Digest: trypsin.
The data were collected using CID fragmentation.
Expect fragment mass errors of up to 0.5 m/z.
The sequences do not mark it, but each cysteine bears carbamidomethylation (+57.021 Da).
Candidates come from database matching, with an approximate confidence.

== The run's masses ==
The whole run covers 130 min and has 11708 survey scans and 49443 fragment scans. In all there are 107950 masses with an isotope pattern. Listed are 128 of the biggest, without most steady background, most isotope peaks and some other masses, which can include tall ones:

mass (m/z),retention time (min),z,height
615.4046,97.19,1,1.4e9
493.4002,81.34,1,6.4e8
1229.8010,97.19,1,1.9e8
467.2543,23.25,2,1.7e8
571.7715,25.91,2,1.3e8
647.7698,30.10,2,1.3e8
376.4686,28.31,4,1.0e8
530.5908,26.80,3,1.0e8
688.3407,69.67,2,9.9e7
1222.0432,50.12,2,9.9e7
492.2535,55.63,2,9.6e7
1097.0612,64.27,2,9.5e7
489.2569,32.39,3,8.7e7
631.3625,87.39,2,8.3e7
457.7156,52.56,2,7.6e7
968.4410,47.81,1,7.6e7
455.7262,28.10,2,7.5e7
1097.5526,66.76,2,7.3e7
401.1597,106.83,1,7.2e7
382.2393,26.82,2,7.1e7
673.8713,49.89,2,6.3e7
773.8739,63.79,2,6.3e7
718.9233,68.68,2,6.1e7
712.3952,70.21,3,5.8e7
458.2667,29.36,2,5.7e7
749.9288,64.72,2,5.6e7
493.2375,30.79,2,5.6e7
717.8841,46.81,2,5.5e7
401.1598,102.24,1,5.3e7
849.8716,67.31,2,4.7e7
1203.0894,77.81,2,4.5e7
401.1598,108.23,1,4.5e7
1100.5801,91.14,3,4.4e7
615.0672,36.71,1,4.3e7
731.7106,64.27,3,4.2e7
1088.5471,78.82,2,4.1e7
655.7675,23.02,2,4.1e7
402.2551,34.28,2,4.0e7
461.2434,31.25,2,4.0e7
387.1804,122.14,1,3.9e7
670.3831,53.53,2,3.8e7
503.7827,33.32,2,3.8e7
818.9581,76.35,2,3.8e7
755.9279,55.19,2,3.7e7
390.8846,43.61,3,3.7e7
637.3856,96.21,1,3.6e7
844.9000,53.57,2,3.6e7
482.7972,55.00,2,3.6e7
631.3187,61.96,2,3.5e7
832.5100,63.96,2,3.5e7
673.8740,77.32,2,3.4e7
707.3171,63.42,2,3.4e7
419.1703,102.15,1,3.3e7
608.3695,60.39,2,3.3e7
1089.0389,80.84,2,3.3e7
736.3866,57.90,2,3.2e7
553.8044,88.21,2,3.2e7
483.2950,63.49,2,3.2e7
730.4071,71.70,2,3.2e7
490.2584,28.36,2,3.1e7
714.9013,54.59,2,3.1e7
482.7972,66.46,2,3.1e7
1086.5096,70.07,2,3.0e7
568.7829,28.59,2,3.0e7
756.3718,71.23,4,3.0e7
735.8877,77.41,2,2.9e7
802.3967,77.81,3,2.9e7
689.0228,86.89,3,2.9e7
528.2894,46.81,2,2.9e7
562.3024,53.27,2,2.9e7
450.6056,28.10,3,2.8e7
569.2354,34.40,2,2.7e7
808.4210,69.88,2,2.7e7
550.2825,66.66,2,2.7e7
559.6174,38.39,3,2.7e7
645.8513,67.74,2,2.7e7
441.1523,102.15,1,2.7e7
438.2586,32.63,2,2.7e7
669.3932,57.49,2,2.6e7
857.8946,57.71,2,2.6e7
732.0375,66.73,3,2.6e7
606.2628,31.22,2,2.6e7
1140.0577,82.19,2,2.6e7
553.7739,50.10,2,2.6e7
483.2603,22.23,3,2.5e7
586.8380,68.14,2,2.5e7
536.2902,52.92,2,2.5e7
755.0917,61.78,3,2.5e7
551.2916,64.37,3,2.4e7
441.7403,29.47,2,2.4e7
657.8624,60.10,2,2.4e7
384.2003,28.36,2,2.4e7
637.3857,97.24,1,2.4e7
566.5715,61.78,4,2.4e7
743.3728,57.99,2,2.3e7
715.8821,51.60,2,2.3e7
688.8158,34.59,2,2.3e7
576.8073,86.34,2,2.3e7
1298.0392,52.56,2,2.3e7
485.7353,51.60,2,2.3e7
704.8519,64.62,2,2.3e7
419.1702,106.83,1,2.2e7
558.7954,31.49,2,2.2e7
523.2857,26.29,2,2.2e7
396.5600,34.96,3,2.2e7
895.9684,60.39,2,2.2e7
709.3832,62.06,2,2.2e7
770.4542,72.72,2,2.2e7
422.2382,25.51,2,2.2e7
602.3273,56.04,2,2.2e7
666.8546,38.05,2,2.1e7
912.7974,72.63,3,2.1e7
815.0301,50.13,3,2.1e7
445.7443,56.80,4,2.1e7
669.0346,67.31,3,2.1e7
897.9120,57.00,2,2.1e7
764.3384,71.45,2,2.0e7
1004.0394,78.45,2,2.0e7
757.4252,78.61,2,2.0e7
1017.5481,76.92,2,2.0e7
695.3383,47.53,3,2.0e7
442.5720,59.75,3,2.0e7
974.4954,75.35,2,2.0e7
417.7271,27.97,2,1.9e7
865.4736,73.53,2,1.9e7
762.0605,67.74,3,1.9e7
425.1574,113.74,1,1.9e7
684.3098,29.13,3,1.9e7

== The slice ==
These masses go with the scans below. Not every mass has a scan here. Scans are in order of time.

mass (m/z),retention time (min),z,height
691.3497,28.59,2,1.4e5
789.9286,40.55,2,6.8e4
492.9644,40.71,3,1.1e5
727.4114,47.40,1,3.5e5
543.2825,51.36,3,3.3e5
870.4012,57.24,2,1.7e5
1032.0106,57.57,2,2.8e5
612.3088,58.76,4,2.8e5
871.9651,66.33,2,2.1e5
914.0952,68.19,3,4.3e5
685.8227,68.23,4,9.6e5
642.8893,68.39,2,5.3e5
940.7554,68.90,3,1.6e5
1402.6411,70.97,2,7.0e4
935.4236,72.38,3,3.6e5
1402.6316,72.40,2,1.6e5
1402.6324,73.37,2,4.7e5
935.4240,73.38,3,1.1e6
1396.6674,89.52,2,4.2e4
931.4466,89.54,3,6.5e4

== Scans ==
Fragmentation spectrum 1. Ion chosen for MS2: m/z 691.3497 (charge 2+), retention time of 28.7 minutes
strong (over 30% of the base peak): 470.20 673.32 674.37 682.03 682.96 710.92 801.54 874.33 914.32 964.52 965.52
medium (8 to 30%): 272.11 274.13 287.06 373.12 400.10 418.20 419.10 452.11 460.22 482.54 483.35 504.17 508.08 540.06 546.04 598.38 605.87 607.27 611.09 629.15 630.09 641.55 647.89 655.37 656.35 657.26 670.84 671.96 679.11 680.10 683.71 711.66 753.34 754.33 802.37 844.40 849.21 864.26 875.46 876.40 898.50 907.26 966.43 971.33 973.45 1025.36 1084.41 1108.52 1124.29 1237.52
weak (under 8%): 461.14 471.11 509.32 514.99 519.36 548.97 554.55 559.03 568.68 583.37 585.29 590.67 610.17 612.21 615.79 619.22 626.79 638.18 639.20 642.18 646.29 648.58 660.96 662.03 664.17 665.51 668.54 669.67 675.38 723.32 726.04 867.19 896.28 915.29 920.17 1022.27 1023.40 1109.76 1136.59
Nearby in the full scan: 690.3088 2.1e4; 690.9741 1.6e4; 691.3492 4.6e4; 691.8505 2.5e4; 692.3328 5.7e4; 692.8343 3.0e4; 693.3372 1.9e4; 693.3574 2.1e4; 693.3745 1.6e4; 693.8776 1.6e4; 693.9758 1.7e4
Top candidate: LCGSPGGPPVTSPR
Est. probability: 0.50
Not ruled out: ICGSPGGPPVTSPR [0.50]
These differ only by I and L, which have the same mass.
Annotation (first sequence):
y2: 272.11
b2: 274.13
b4-H2O: 400.10
b4: 418.20
y4: 460.22
b7: 629.15
y6: 656.35
parent-H2O(2+): 682.03
y7: 753.34
y7 13C: 754.33
y10: 964.52
y10 13C: 965.52
y12: 1108.52

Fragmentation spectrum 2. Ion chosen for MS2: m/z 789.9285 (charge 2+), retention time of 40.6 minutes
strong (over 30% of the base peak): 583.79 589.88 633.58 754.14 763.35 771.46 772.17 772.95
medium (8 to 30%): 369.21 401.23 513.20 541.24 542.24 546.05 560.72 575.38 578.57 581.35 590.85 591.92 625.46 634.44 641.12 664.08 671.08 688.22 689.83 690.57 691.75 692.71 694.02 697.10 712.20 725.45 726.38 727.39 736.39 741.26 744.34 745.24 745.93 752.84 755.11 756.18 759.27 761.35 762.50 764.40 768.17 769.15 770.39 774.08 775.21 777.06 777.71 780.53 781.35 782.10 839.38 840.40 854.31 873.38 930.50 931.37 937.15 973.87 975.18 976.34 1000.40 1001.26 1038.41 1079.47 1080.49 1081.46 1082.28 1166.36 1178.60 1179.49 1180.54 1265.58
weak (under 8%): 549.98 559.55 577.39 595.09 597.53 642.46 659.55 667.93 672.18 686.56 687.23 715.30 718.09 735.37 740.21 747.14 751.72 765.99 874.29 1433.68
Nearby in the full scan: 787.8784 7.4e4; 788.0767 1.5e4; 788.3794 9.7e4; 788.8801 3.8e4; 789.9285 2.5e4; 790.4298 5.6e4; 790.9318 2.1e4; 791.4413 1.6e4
Top candidate: AEISPNQGGPSPALIK
Est. probability: 0.99
Not ruled out: none found
Annotation:
b4: 401.23
y5: 541.24
y12(2+): 589.88
b6-NH3: 595.09
y13(2+): 633.58
y14(2+): 689.83
y7: 725.45
y7 13C: 726.38
b7: 740.21
y15(2+): 754.14
y9: 839.38
b9: 854.31
b11: 1038.41
y12: 1178.60
y13: 1265.58

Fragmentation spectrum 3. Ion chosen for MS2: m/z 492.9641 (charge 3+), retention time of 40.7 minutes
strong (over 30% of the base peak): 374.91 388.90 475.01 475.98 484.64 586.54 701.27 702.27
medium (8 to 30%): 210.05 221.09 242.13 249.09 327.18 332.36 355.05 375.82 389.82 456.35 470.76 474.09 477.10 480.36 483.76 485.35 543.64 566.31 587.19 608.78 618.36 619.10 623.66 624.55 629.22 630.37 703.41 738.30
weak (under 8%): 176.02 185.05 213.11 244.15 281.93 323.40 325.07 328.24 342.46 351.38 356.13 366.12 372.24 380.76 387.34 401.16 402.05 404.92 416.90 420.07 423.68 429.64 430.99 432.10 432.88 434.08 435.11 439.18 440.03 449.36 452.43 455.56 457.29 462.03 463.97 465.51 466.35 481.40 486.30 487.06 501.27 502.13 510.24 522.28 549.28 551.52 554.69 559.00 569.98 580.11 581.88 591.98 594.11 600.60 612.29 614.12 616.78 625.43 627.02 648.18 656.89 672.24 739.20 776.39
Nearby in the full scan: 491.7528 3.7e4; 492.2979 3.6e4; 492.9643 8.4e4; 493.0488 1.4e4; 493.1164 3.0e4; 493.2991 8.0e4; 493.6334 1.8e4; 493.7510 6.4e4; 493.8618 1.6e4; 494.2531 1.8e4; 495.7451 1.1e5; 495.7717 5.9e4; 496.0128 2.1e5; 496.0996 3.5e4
Top candidate: IKPINPISIEQPK
Est. probability: 0.99
Not ruled out: none found
Annotation:
b2: 242.13
y2: 244.15
b6(2+): 332.36
y3: 372.24
b7(2+): 388.90
b4: 452.43
y8(2+): 456.35
y4: 501.27
b5: 566.31
y11(2+): 618.36
y6: 701.27
y6 13C: 702.27

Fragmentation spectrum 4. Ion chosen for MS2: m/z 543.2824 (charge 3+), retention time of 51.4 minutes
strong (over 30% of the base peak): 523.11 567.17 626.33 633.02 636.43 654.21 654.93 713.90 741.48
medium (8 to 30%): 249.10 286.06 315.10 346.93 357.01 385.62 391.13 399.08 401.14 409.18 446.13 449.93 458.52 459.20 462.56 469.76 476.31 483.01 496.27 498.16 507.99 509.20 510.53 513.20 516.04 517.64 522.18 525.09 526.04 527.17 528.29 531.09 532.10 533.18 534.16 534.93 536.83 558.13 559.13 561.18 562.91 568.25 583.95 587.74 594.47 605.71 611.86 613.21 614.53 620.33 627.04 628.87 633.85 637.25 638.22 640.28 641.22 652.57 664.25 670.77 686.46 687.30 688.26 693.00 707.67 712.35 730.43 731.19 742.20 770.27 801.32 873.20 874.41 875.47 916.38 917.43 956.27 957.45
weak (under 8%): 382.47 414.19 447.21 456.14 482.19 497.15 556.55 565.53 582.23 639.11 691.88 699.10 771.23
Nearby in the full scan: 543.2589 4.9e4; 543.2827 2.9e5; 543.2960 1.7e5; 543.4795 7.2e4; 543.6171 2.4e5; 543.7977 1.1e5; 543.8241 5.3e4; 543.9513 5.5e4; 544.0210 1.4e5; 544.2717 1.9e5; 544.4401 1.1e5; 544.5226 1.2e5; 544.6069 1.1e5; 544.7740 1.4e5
Top candidate: KAGQDLVDAYASYVK
Est. probability: 0.99
Not ruled out: none found
Annotation:
y3: 409.18
b8(2+): 414.19
b9(2+) or y8-H2O(2+): 449.93
b5-H2O: 482.19
y4: 496.27
y4 13C: 497.15
y5 or b11(2+): 567.17
y12(2+): 686.46
b13(2+): 691.88
b7 or y6-H2O: 712.35
y6: 730.43
b14(2+): 741.48
y7: 801.32
y8: 916.38

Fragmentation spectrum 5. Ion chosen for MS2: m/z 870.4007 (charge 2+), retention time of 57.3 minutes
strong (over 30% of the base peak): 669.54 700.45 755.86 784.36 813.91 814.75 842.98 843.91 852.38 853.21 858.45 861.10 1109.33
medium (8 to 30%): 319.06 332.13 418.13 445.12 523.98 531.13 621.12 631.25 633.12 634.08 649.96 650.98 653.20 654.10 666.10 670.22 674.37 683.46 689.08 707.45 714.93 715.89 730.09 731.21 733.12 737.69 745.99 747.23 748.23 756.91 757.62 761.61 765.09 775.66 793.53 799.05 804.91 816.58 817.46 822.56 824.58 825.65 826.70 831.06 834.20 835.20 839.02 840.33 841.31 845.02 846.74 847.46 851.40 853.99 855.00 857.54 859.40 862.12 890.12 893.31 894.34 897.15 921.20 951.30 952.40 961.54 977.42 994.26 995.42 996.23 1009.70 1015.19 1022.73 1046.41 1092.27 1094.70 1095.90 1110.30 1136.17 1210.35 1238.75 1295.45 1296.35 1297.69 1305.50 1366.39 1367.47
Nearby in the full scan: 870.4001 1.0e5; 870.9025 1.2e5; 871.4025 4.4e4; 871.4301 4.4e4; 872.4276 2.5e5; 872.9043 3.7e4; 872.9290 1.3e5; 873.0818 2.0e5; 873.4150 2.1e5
Top candidate: IPYAWDTCSDIVGDK
Est. probability: 0.99
Not ruled out: none found
Annotation:
y3: 319.06
y4: 418.13
b4: 445.12
y5: 531.13
b5: 631.25
y7: 733.12
y14(2+): 813.91
parent-H2O(2+): 861.10
y8: 893.31
y9: 994.26
y10: 1109.33
y10 13C: 1110.30
y11: 1295.45
y11 13C: 1296.35
y12: 1366.39
y12 13C: 1367.47

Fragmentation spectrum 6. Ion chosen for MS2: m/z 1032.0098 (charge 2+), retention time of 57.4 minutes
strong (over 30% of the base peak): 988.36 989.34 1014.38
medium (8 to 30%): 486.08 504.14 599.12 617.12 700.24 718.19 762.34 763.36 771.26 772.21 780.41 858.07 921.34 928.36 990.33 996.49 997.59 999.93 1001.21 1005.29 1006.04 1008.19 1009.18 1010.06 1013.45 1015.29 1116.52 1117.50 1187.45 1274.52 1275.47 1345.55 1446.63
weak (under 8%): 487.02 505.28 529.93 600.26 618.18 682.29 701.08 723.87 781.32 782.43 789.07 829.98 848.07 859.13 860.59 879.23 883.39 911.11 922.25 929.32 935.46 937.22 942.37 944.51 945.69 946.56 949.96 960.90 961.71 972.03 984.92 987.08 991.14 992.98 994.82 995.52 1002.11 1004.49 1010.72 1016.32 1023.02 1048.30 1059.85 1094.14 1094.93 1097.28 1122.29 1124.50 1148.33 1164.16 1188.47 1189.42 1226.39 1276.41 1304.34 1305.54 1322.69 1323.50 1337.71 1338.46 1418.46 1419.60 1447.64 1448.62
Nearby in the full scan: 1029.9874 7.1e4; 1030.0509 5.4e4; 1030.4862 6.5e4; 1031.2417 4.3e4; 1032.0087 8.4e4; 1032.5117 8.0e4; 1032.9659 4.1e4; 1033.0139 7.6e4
Top candidate: [Acetyl]-MNTDITASAKPEYPVIDR
Est. probability: 0.99
Not ruled out: none found
Annotation:
b4-H2O: 486.08
b4: 504.14
b4 13C: 505.28
b5-H2O: 599.12
b5-H2O 13C: 600.26
b5: 617.12
b5 13C: 618.18
b6-H2O: 700.24
b6: 718.19
y6: 762.34
b7-H2O: 771.26
y14(2+): 780.41
y8: 988.36
y8 13C: 989.34
y9: 1116.52
y9 13C: 1117.50
y10: 1187.45
y10 13C: 1188.47
y11: 1274.52
y12: 1345.55
y13: 1446.63

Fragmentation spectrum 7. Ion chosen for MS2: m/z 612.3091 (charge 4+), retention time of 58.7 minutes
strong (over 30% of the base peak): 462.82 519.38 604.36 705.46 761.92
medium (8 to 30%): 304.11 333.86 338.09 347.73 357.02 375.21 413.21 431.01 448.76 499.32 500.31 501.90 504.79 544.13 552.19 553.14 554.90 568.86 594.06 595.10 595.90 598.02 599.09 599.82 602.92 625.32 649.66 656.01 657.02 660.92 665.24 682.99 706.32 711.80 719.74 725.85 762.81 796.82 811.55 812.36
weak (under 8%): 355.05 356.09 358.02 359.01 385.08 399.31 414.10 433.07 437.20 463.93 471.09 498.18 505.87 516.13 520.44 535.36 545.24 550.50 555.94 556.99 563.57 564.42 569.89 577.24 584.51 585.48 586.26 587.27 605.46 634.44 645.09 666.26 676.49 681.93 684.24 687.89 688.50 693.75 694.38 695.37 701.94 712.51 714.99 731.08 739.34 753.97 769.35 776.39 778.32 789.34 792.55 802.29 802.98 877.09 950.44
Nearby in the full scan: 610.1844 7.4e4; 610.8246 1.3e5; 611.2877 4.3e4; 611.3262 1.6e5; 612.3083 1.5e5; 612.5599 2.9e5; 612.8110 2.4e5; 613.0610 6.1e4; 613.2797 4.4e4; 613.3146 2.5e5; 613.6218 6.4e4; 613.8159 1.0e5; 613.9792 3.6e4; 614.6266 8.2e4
Top candidate: LRDN[Deamidated]GHMVIVIAEGAGEHLEER
Est. probability: 0.95
Not ruled out: none found
Annotation:
y2: 304.11
b6(2+): 347.73
b7(2+): 413.21
b8(2+): 462.82
y9(2+): 499.32
b9(2+): 519.38
b10(2+): 568.86
b11(2+): 625.32
y12(2+): 656.01
b12(2+): 660.92
b6: 694.38
y13(2+): 705.46
y14(2+): 761.92
y15(2+): 811.55

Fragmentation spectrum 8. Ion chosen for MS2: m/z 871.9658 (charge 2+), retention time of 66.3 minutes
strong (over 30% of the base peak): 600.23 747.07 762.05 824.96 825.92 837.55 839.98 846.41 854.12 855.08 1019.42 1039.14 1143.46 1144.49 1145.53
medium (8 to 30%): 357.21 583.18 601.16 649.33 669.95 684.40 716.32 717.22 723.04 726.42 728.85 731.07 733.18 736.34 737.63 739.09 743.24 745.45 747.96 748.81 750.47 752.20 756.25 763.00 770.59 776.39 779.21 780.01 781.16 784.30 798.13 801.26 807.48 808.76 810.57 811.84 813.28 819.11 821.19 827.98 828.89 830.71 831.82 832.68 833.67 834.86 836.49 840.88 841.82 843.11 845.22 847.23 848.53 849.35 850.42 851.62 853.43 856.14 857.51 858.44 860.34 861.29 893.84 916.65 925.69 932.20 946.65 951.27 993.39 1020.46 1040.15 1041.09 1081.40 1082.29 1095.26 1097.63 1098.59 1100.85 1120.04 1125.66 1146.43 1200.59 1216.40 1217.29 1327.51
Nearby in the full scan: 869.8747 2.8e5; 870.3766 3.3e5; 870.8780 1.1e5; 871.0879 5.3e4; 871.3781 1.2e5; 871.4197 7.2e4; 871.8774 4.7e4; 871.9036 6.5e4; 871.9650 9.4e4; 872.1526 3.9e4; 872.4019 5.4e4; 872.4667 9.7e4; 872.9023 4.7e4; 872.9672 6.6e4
Top candidate: KEWGVPADLFGTLPGR
Est. probability: 0.90
Not ruled out: none found
Annotation:
b5-NH3 or y6-NH3: 583.18
y6 or b5: 600.23
y8: 860.34
y11 or b10: 1143.46
b11: 1200.59

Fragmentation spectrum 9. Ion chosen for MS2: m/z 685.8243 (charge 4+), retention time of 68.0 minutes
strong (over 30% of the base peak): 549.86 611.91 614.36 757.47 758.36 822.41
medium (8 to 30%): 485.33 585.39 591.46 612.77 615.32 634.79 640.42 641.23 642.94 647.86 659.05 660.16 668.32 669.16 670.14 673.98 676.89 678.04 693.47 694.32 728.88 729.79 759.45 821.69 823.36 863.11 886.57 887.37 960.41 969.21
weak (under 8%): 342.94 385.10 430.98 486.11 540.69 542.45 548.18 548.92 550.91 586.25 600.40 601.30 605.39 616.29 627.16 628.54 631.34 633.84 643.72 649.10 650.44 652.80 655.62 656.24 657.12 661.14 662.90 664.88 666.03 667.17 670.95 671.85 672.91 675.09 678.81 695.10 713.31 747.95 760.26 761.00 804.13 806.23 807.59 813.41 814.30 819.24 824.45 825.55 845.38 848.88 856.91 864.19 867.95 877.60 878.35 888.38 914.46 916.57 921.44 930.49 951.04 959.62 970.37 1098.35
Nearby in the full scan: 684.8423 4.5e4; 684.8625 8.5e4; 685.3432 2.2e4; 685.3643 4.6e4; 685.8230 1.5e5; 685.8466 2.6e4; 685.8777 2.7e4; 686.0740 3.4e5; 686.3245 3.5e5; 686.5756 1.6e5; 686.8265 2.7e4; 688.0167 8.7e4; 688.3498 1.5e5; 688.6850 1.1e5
Top candidate: ERPEFYFEEGAYPEQIDWLGHK
Est. probability: 0.90
Not ruled out: none found
Annotation:
b7(2+): 485.33
b8(2+): 549.86
y15(3+): 591.46
y10(2+): 611.91
b9(2+): 614.36
y5: 640.42
y5 13C: 641.23
b10(2+): 642.94
y11(2+): 693.47
y12(2+): 728.88
y13(2+): 757.47
b6: 822.41
b6 13C: 823.36
y15(2+): 886.57
y16(2+): 960.41

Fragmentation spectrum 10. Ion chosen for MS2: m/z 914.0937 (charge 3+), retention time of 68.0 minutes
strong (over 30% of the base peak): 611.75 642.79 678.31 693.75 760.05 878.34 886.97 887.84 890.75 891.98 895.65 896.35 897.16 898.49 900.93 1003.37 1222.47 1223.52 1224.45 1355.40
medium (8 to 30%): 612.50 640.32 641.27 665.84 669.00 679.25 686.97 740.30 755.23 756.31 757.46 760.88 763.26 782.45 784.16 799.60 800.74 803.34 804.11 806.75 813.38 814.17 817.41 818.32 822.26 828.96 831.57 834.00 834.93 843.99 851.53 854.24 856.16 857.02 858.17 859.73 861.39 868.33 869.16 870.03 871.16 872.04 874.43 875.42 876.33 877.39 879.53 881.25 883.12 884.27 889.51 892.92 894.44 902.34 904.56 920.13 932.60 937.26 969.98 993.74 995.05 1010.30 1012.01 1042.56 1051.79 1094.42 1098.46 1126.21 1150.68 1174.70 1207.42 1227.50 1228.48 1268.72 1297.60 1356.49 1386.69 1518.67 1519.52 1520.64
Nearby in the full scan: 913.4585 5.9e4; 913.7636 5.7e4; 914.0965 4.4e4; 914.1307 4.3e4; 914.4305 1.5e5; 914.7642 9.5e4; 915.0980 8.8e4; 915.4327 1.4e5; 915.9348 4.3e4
The same neutral mass as scan 9, at another charge and at about the same time. The peaks in common include scan 9's b6, b10(2+), y5, y10(2+) and y11(2+).
Top candidate: ERPEFYFEEGAYPEQIDWLGHK
Est. probability: 0.99
Not ruled out: none found
Annotation:
y10(2+): 611.75
y5: 640.32
b10(2+): 642.79
b11(2+): 678.31
y11(2+): 693.75
y6: 755.23
b12(2+): 760.05
b6: 822.26
y7: 868.33
b8: 1098.46
y10: 1222.47
y10 13C: 1223.52
b9: 1227.50
b9 13C: 1228.48
b11: 1355.40
b11 13C: 1356.49
b12: 1518.67
b12 13C: 1519.52

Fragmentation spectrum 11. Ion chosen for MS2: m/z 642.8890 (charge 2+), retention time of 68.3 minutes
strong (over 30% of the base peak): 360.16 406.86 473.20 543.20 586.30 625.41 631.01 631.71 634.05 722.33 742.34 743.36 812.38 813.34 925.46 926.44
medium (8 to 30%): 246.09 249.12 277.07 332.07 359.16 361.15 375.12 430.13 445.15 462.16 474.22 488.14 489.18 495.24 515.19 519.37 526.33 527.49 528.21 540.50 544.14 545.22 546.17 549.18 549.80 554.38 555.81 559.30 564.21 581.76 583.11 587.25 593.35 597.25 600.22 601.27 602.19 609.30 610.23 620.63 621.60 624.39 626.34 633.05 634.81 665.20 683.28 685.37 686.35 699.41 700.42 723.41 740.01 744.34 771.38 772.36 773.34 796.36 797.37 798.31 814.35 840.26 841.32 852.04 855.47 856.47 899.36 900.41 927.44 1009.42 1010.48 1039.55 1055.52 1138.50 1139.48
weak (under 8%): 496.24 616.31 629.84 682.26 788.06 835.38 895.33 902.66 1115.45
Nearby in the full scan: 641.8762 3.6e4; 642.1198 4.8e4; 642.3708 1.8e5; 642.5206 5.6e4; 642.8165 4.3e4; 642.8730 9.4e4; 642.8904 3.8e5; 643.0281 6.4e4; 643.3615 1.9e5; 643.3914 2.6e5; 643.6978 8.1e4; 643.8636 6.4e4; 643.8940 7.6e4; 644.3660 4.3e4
Top candidate: VMQALGVLLNVK
Est. probability: 0.99
Not ruled out: none found
Annotation:
y2: 246.09
b3: 359.16
y3: 360.16
y3 13C: 361.15
b4: 430.13
y4: 473.20
y4 13C: 474.22
a5: 515.19
b5: 543.20
b5 13C: 544.14
y5: 586.30
y5 13C: 587.25
y11(2+): 593.35
b6: 600.22
parent-H2O(2+): 634.05
b7-NH3: 682.26
y6: 685.37
y6 13C: 686.35
y7: 742.34
y7 13C: 743.36
b8: 812.38
b8 13C: 813.34
y8: 855.47
y8 13C: 856.47
b9: 925.46
b10: 1039.55
b11: 1138.50

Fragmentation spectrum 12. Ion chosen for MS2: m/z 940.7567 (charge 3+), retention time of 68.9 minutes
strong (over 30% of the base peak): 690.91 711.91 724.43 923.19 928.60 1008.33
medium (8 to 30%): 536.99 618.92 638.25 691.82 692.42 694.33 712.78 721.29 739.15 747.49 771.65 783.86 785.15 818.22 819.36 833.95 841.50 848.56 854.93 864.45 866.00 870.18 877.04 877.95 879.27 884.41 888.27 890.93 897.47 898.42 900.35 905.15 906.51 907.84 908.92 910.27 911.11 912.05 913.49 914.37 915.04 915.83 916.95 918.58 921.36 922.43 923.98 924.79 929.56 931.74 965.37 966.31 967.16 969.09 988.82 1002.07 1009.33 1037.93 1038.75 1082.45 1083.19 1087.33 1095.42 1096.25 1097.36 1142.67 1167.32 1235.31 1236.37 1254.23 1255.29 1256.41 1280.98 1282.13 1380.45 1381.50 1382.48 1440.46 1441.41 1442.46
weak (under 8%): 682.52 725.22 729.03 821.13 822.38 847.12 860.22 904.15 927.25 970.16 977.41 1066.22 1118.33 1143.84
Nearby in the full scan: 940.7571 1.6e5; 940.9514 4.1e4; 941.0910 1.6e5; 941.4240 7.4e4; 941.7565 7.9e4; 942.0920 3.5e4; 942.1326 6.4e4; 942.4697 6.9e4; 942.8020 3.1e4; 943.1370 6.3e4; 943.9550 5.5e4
Top candidate: MM[Oxidation]EEPLAFTSTWPSTSPATTN[Deamidated]GGYAR
Est. probability: 0.65
Not ruled out: M[Oxidation]MEEPLAFTSTWPSTSPATTN[Deamidated]GGYAR [0.30]
These differ only in where the modification sits.
Annotation (first sequence):
b4: 536.99
y6: 638.25
y14(2+): 690.91
y7: 739.15
y15(2+): 783.86
b7: 818.22
y8-H2O: 822.38
y17(2+): 877.95
y18(2+): 928.60
b8: 965.37
b8 13C: 966.31
y19(2+): 1002.07
y10: 1008.33
y10 13C: 1009.33
b9: 1066.22
y11: 1095.42
y11 13C: 1096.25
y22(2+): 1142.67
b11-H2O: 1236.37
y14: 1380.45
y14 13C: 1381.50
b12: 1440.46
b12 13C: 1441.41

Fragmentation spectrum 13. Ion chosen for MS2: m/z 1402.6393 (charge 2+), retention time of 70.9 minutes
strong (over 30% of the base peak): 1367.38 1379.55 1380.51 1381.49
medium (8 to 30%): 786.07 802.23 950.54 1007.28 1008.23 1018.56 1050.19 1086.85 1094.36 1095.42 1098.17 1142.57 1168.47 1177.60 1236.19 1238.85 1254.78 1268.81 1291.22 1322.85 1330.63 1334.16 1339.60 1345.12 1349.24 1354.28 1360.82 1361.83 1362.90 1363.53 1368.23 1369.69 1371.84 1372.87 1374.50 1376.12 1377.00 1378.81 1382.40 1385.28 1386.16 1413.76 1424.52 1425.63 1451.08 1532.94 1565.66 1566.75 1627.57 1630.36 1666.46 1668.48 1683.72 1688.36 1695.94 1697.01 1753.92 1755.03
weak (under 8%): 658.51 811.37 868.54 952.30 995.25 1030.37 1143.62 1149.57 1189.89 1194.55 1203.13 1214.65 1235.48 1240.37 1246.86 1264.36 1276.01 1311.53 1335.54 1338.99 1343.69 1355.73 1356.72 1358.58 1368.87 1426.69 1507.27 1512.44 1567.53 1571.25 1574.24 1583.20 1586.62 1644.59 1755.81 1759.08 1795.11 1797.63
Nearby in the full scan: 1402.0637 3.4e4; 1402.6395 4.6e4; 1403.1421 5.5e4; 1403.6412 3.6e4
Top candidate: MMEEPLAFTSTWPSTSPATTNGGYAR with an M+1 precursor
Est. probability: 0.60
Not ruled out: MMEEPLAFTSTWPSTSPATTN[Deamidated]GGYAR [0.20]
The extra dalton could be deamidation or an isotope peak.
Annotation (first sequence):
b7: 802.23
y10: 1007.28
b9: 1050.19
y11: 1094.36
y11 13C: 1095.42
y13-H2O: 1264.36
y14: 1379.55
b12: 1424.52
y15: 1565.66
y15 13C: 1566.75
y17: 1753.92
y17 13C: 1755.03

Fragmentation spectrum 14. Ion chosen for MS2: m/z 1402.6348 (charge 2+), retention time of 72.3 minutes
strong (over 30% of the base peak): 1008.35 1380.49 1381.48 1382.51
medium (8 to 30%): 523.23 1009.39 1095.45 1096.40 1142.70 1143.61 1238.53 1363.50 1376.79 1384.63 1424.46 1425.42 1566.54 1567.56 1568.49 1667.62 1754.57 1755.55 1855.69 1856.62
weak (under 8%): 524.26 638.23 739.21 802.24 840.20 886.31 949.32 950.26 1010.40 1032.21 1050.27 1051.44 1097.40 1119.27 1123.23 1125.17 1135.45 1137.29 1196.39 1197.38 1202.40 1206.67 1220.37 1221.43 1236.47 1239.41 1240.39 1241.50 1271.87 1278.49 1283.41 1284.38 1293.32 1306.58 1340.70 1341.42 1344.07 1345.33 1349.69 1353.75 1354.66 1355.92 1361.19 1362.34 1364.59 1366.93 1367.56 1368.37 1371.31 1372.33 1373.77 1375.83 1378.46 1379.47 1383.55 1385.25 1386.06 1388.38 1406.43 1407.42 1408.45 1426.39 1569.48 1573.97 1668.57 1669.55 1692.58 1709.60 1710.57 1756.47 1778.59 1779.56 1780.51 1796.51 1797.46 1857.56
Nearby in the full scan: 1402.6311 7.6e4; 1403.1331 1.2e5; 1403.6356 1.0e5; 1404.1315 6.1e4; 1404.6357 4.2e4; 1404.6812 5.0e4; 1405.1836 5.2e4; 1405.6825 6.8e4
Top candidate: MMEEPLAFTSTWPSTSPATTN[Deamidated]GGYAR
Est. probability: 0.90
Not ruled out: none found
Annotation:
y5: 523.23
y6: 638.23
y7: 739.21
b7: 802.24
y8: 840.20
b8: 949.32
b8 13C: 950.26
y10: 1008.35
y10 13C: 1009.39
b9: 1050.27
b9 13C: 1051.44
y11: 1095.45
y11 13C: 1096.40
b10-H2O: 1119.27
b10: 1137.29
y22(2+): 1142.70
y12: 1196.39
b11-H2O: 1220.37
b11: 1238.53
b11 13C: 1239.41
y13: 1283.41
y13 13C: 1284.38
y14-NH3: 1363.50
y14-NH3 13C: 1364.59
y14: 1380.49
y14 13C: 1381.48
b12-H2O: 1406.43
b12-H2O 13C: 1407.42
b12: 1424.46
b12 13C: 1425.42
y15: 1566.54
y15 13C: 1567.56
y16: 1667.62
y16 13C: 1668.57
b15: 1709.60
b15 13C: 1710.57
y17: 1754.57
b16-H2O: 1778.59
b16-H2O 13C: 1779.56
y18: 1855.69
y18 13C: 1856.62

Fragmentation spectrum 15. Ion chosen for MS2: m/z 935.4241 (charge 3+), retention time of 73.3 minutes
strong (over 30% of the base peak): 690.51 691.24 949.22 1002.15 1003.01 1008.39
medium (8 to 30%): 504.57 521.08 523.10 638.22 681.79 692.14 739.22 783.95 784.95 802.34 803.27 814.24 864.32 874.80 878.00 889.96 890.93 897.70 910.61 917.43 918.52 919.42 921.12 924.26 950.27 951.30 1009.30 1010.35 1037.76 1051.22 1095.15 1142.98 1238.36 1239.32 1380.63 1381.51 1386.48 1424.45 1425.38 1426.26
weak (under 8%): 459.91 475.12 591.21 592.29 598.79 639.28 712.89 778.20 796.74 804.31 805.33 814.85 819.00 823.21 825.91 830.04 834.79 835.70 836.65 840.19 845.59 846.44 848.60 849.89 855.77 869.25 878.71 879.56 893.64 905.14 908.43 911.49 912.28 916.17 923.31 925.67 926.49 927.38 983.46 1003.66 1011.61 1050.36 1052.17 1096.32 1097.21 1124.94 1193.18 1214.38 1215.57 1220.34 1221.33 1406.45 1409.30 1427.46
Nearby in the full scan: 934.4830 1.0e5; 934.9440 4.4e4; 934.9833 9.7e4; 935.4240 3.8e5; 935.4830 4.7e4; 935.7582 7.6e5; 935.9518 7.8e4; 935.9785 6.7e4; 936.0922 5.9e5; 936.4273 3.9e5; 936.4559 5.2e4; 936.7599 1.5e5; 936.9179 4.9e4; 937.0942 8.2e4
Same neutral mass as scan 14, at another charge. The peaks in common include that scan's b12, y5, y6, y7, y8, y10, y14 and y22(2+).
Top candidate: MMEEPLAFTSTWPSTSPATTN[Deamidated]GGYAR
Est. probability: 0.95
Not ruled out: none found
Annotation:
b4: 521.08
y5: 523.10
y6: 638.22
y14(2+): 691.24
y7: 739.22
y15(2+): 783.95
b7: 802.34
b7 13C: 803.27
y8: 840.19
y17(2+): 878.00
b16-H2O(2+): 889.96
b8: 949.22
b8 13C: 950.27
y19(2+): 1002.15
y10: 1008.39
y10 13C: 1009.30
y20(2+): 1037.76
b9: 1050.36
y22(2+): 1142.98
b11: 1238.36
y14: 1380.63
y14 13C: 1381.51
b12: 1424.45
b12 13C: 1425.38

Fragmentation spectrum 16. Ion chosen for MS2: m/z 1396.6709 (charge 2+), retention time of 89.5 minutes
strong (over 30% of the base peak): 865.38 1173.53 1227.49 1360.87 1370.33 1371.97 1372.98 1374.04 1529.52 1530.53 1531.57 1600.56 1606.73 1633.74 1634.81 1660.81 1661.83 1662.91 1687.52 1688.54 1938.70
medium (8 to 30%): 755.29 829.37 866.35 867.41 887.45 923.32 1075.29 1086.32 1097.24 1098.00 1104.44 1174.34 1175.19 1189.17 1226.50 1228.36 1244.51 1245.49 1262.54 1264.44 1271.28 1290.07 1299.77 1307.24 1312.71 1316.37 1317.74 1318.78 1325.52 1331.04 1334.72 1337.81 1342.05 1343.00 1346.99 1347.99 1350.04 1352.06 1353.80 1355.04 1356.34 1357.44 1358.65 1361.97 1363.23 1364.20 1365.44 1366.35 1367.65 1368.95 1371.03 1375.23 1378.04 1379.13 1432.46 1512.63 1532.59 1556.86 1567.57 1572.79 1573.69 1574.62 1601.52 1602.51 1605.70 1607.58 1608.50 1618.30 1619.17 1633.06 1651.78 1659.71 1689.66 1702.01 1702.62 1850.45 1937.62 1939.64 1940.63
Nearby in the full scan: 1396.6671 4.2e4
Top candidate: VPLEACLASYSAPEEVMDFYSTALK with an M+1 precursor
Est. probability: 0.90
Not ruled out: none found
Annotation:
a7: 755.29
y7: 829.37
b9-H2O: 923.32
y9: 1075.29
b10-H2O: 1086.32
b10: 1104.44
b11-H2O: 1173.53
b12-H2O: 1244.51
b12-H2O 13C: 1245.49
b12: 1262.54
y12: 1432.46
y13: 1529.52
y13 13C: 1530.53
y14: 1600.56
y14 13C: 1601.52
y15: 1687.52
y17: 1937.62
y17 13C: 1938.70

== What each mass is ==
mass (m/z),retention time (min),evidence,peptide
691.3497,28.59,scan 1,LCGSPGGPPVTSPR (I or L uncertain)
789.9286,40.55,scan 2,AEISPNQGGPSPALIK
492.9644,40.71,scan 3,IKPINPISIEQPK
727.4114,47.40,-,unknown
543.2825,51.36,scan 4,KAGQDLVDAYASYVK
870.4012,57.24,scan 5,IPYAWDTCSDIVGDK
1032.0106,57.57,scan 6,[Acetyl]-MNTDITASAKPEYPVIDR
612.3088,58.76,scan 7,LRDN[Deamidated]GHMVIVIAEGAGEHLEER
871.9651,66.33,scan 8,KEWGVPADLFGTLPGR
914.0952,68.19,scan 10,ERPEFYFEEGAYPEQIDWLGHK
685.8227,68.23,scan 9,ERPEFYFEEGAYPEQIDWLGHK
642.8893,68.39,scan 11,VMQALGVLLNVK
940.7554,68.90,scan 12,MM[Oxidation]EEPLAFTSTWPSTSPATTN[Deamidated]GGYAR (site uncertain)
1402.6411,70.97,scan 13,MMEEPLAFTSTWPSTSPATTNGGYAR with an M+1 precursor (uncertain)
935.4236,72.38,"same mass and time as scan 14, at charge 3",MMEEPLAFTSTWPSTSPATTN[Deamidated]GGYAR
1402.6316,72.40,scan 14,MMEEPLAFTSTWPSTSPATTN[Deamidated]GGYAR
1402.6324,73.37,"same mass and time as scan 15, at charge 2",MMEEPLAFTSTWPSTSPATTN[Deamidated]GGYAR
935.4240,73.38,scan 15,MMEEPLAFTSTWPSTSPATTN[Deamidated]GGYAR
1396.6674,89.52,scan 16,VPLEACLASYSAPEEVMDFYSTALK with an M+1 precursor
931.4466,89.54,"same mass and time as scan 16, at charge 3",VPLEACLASYSAPEEVMDFYSTALK with an M+1 precursor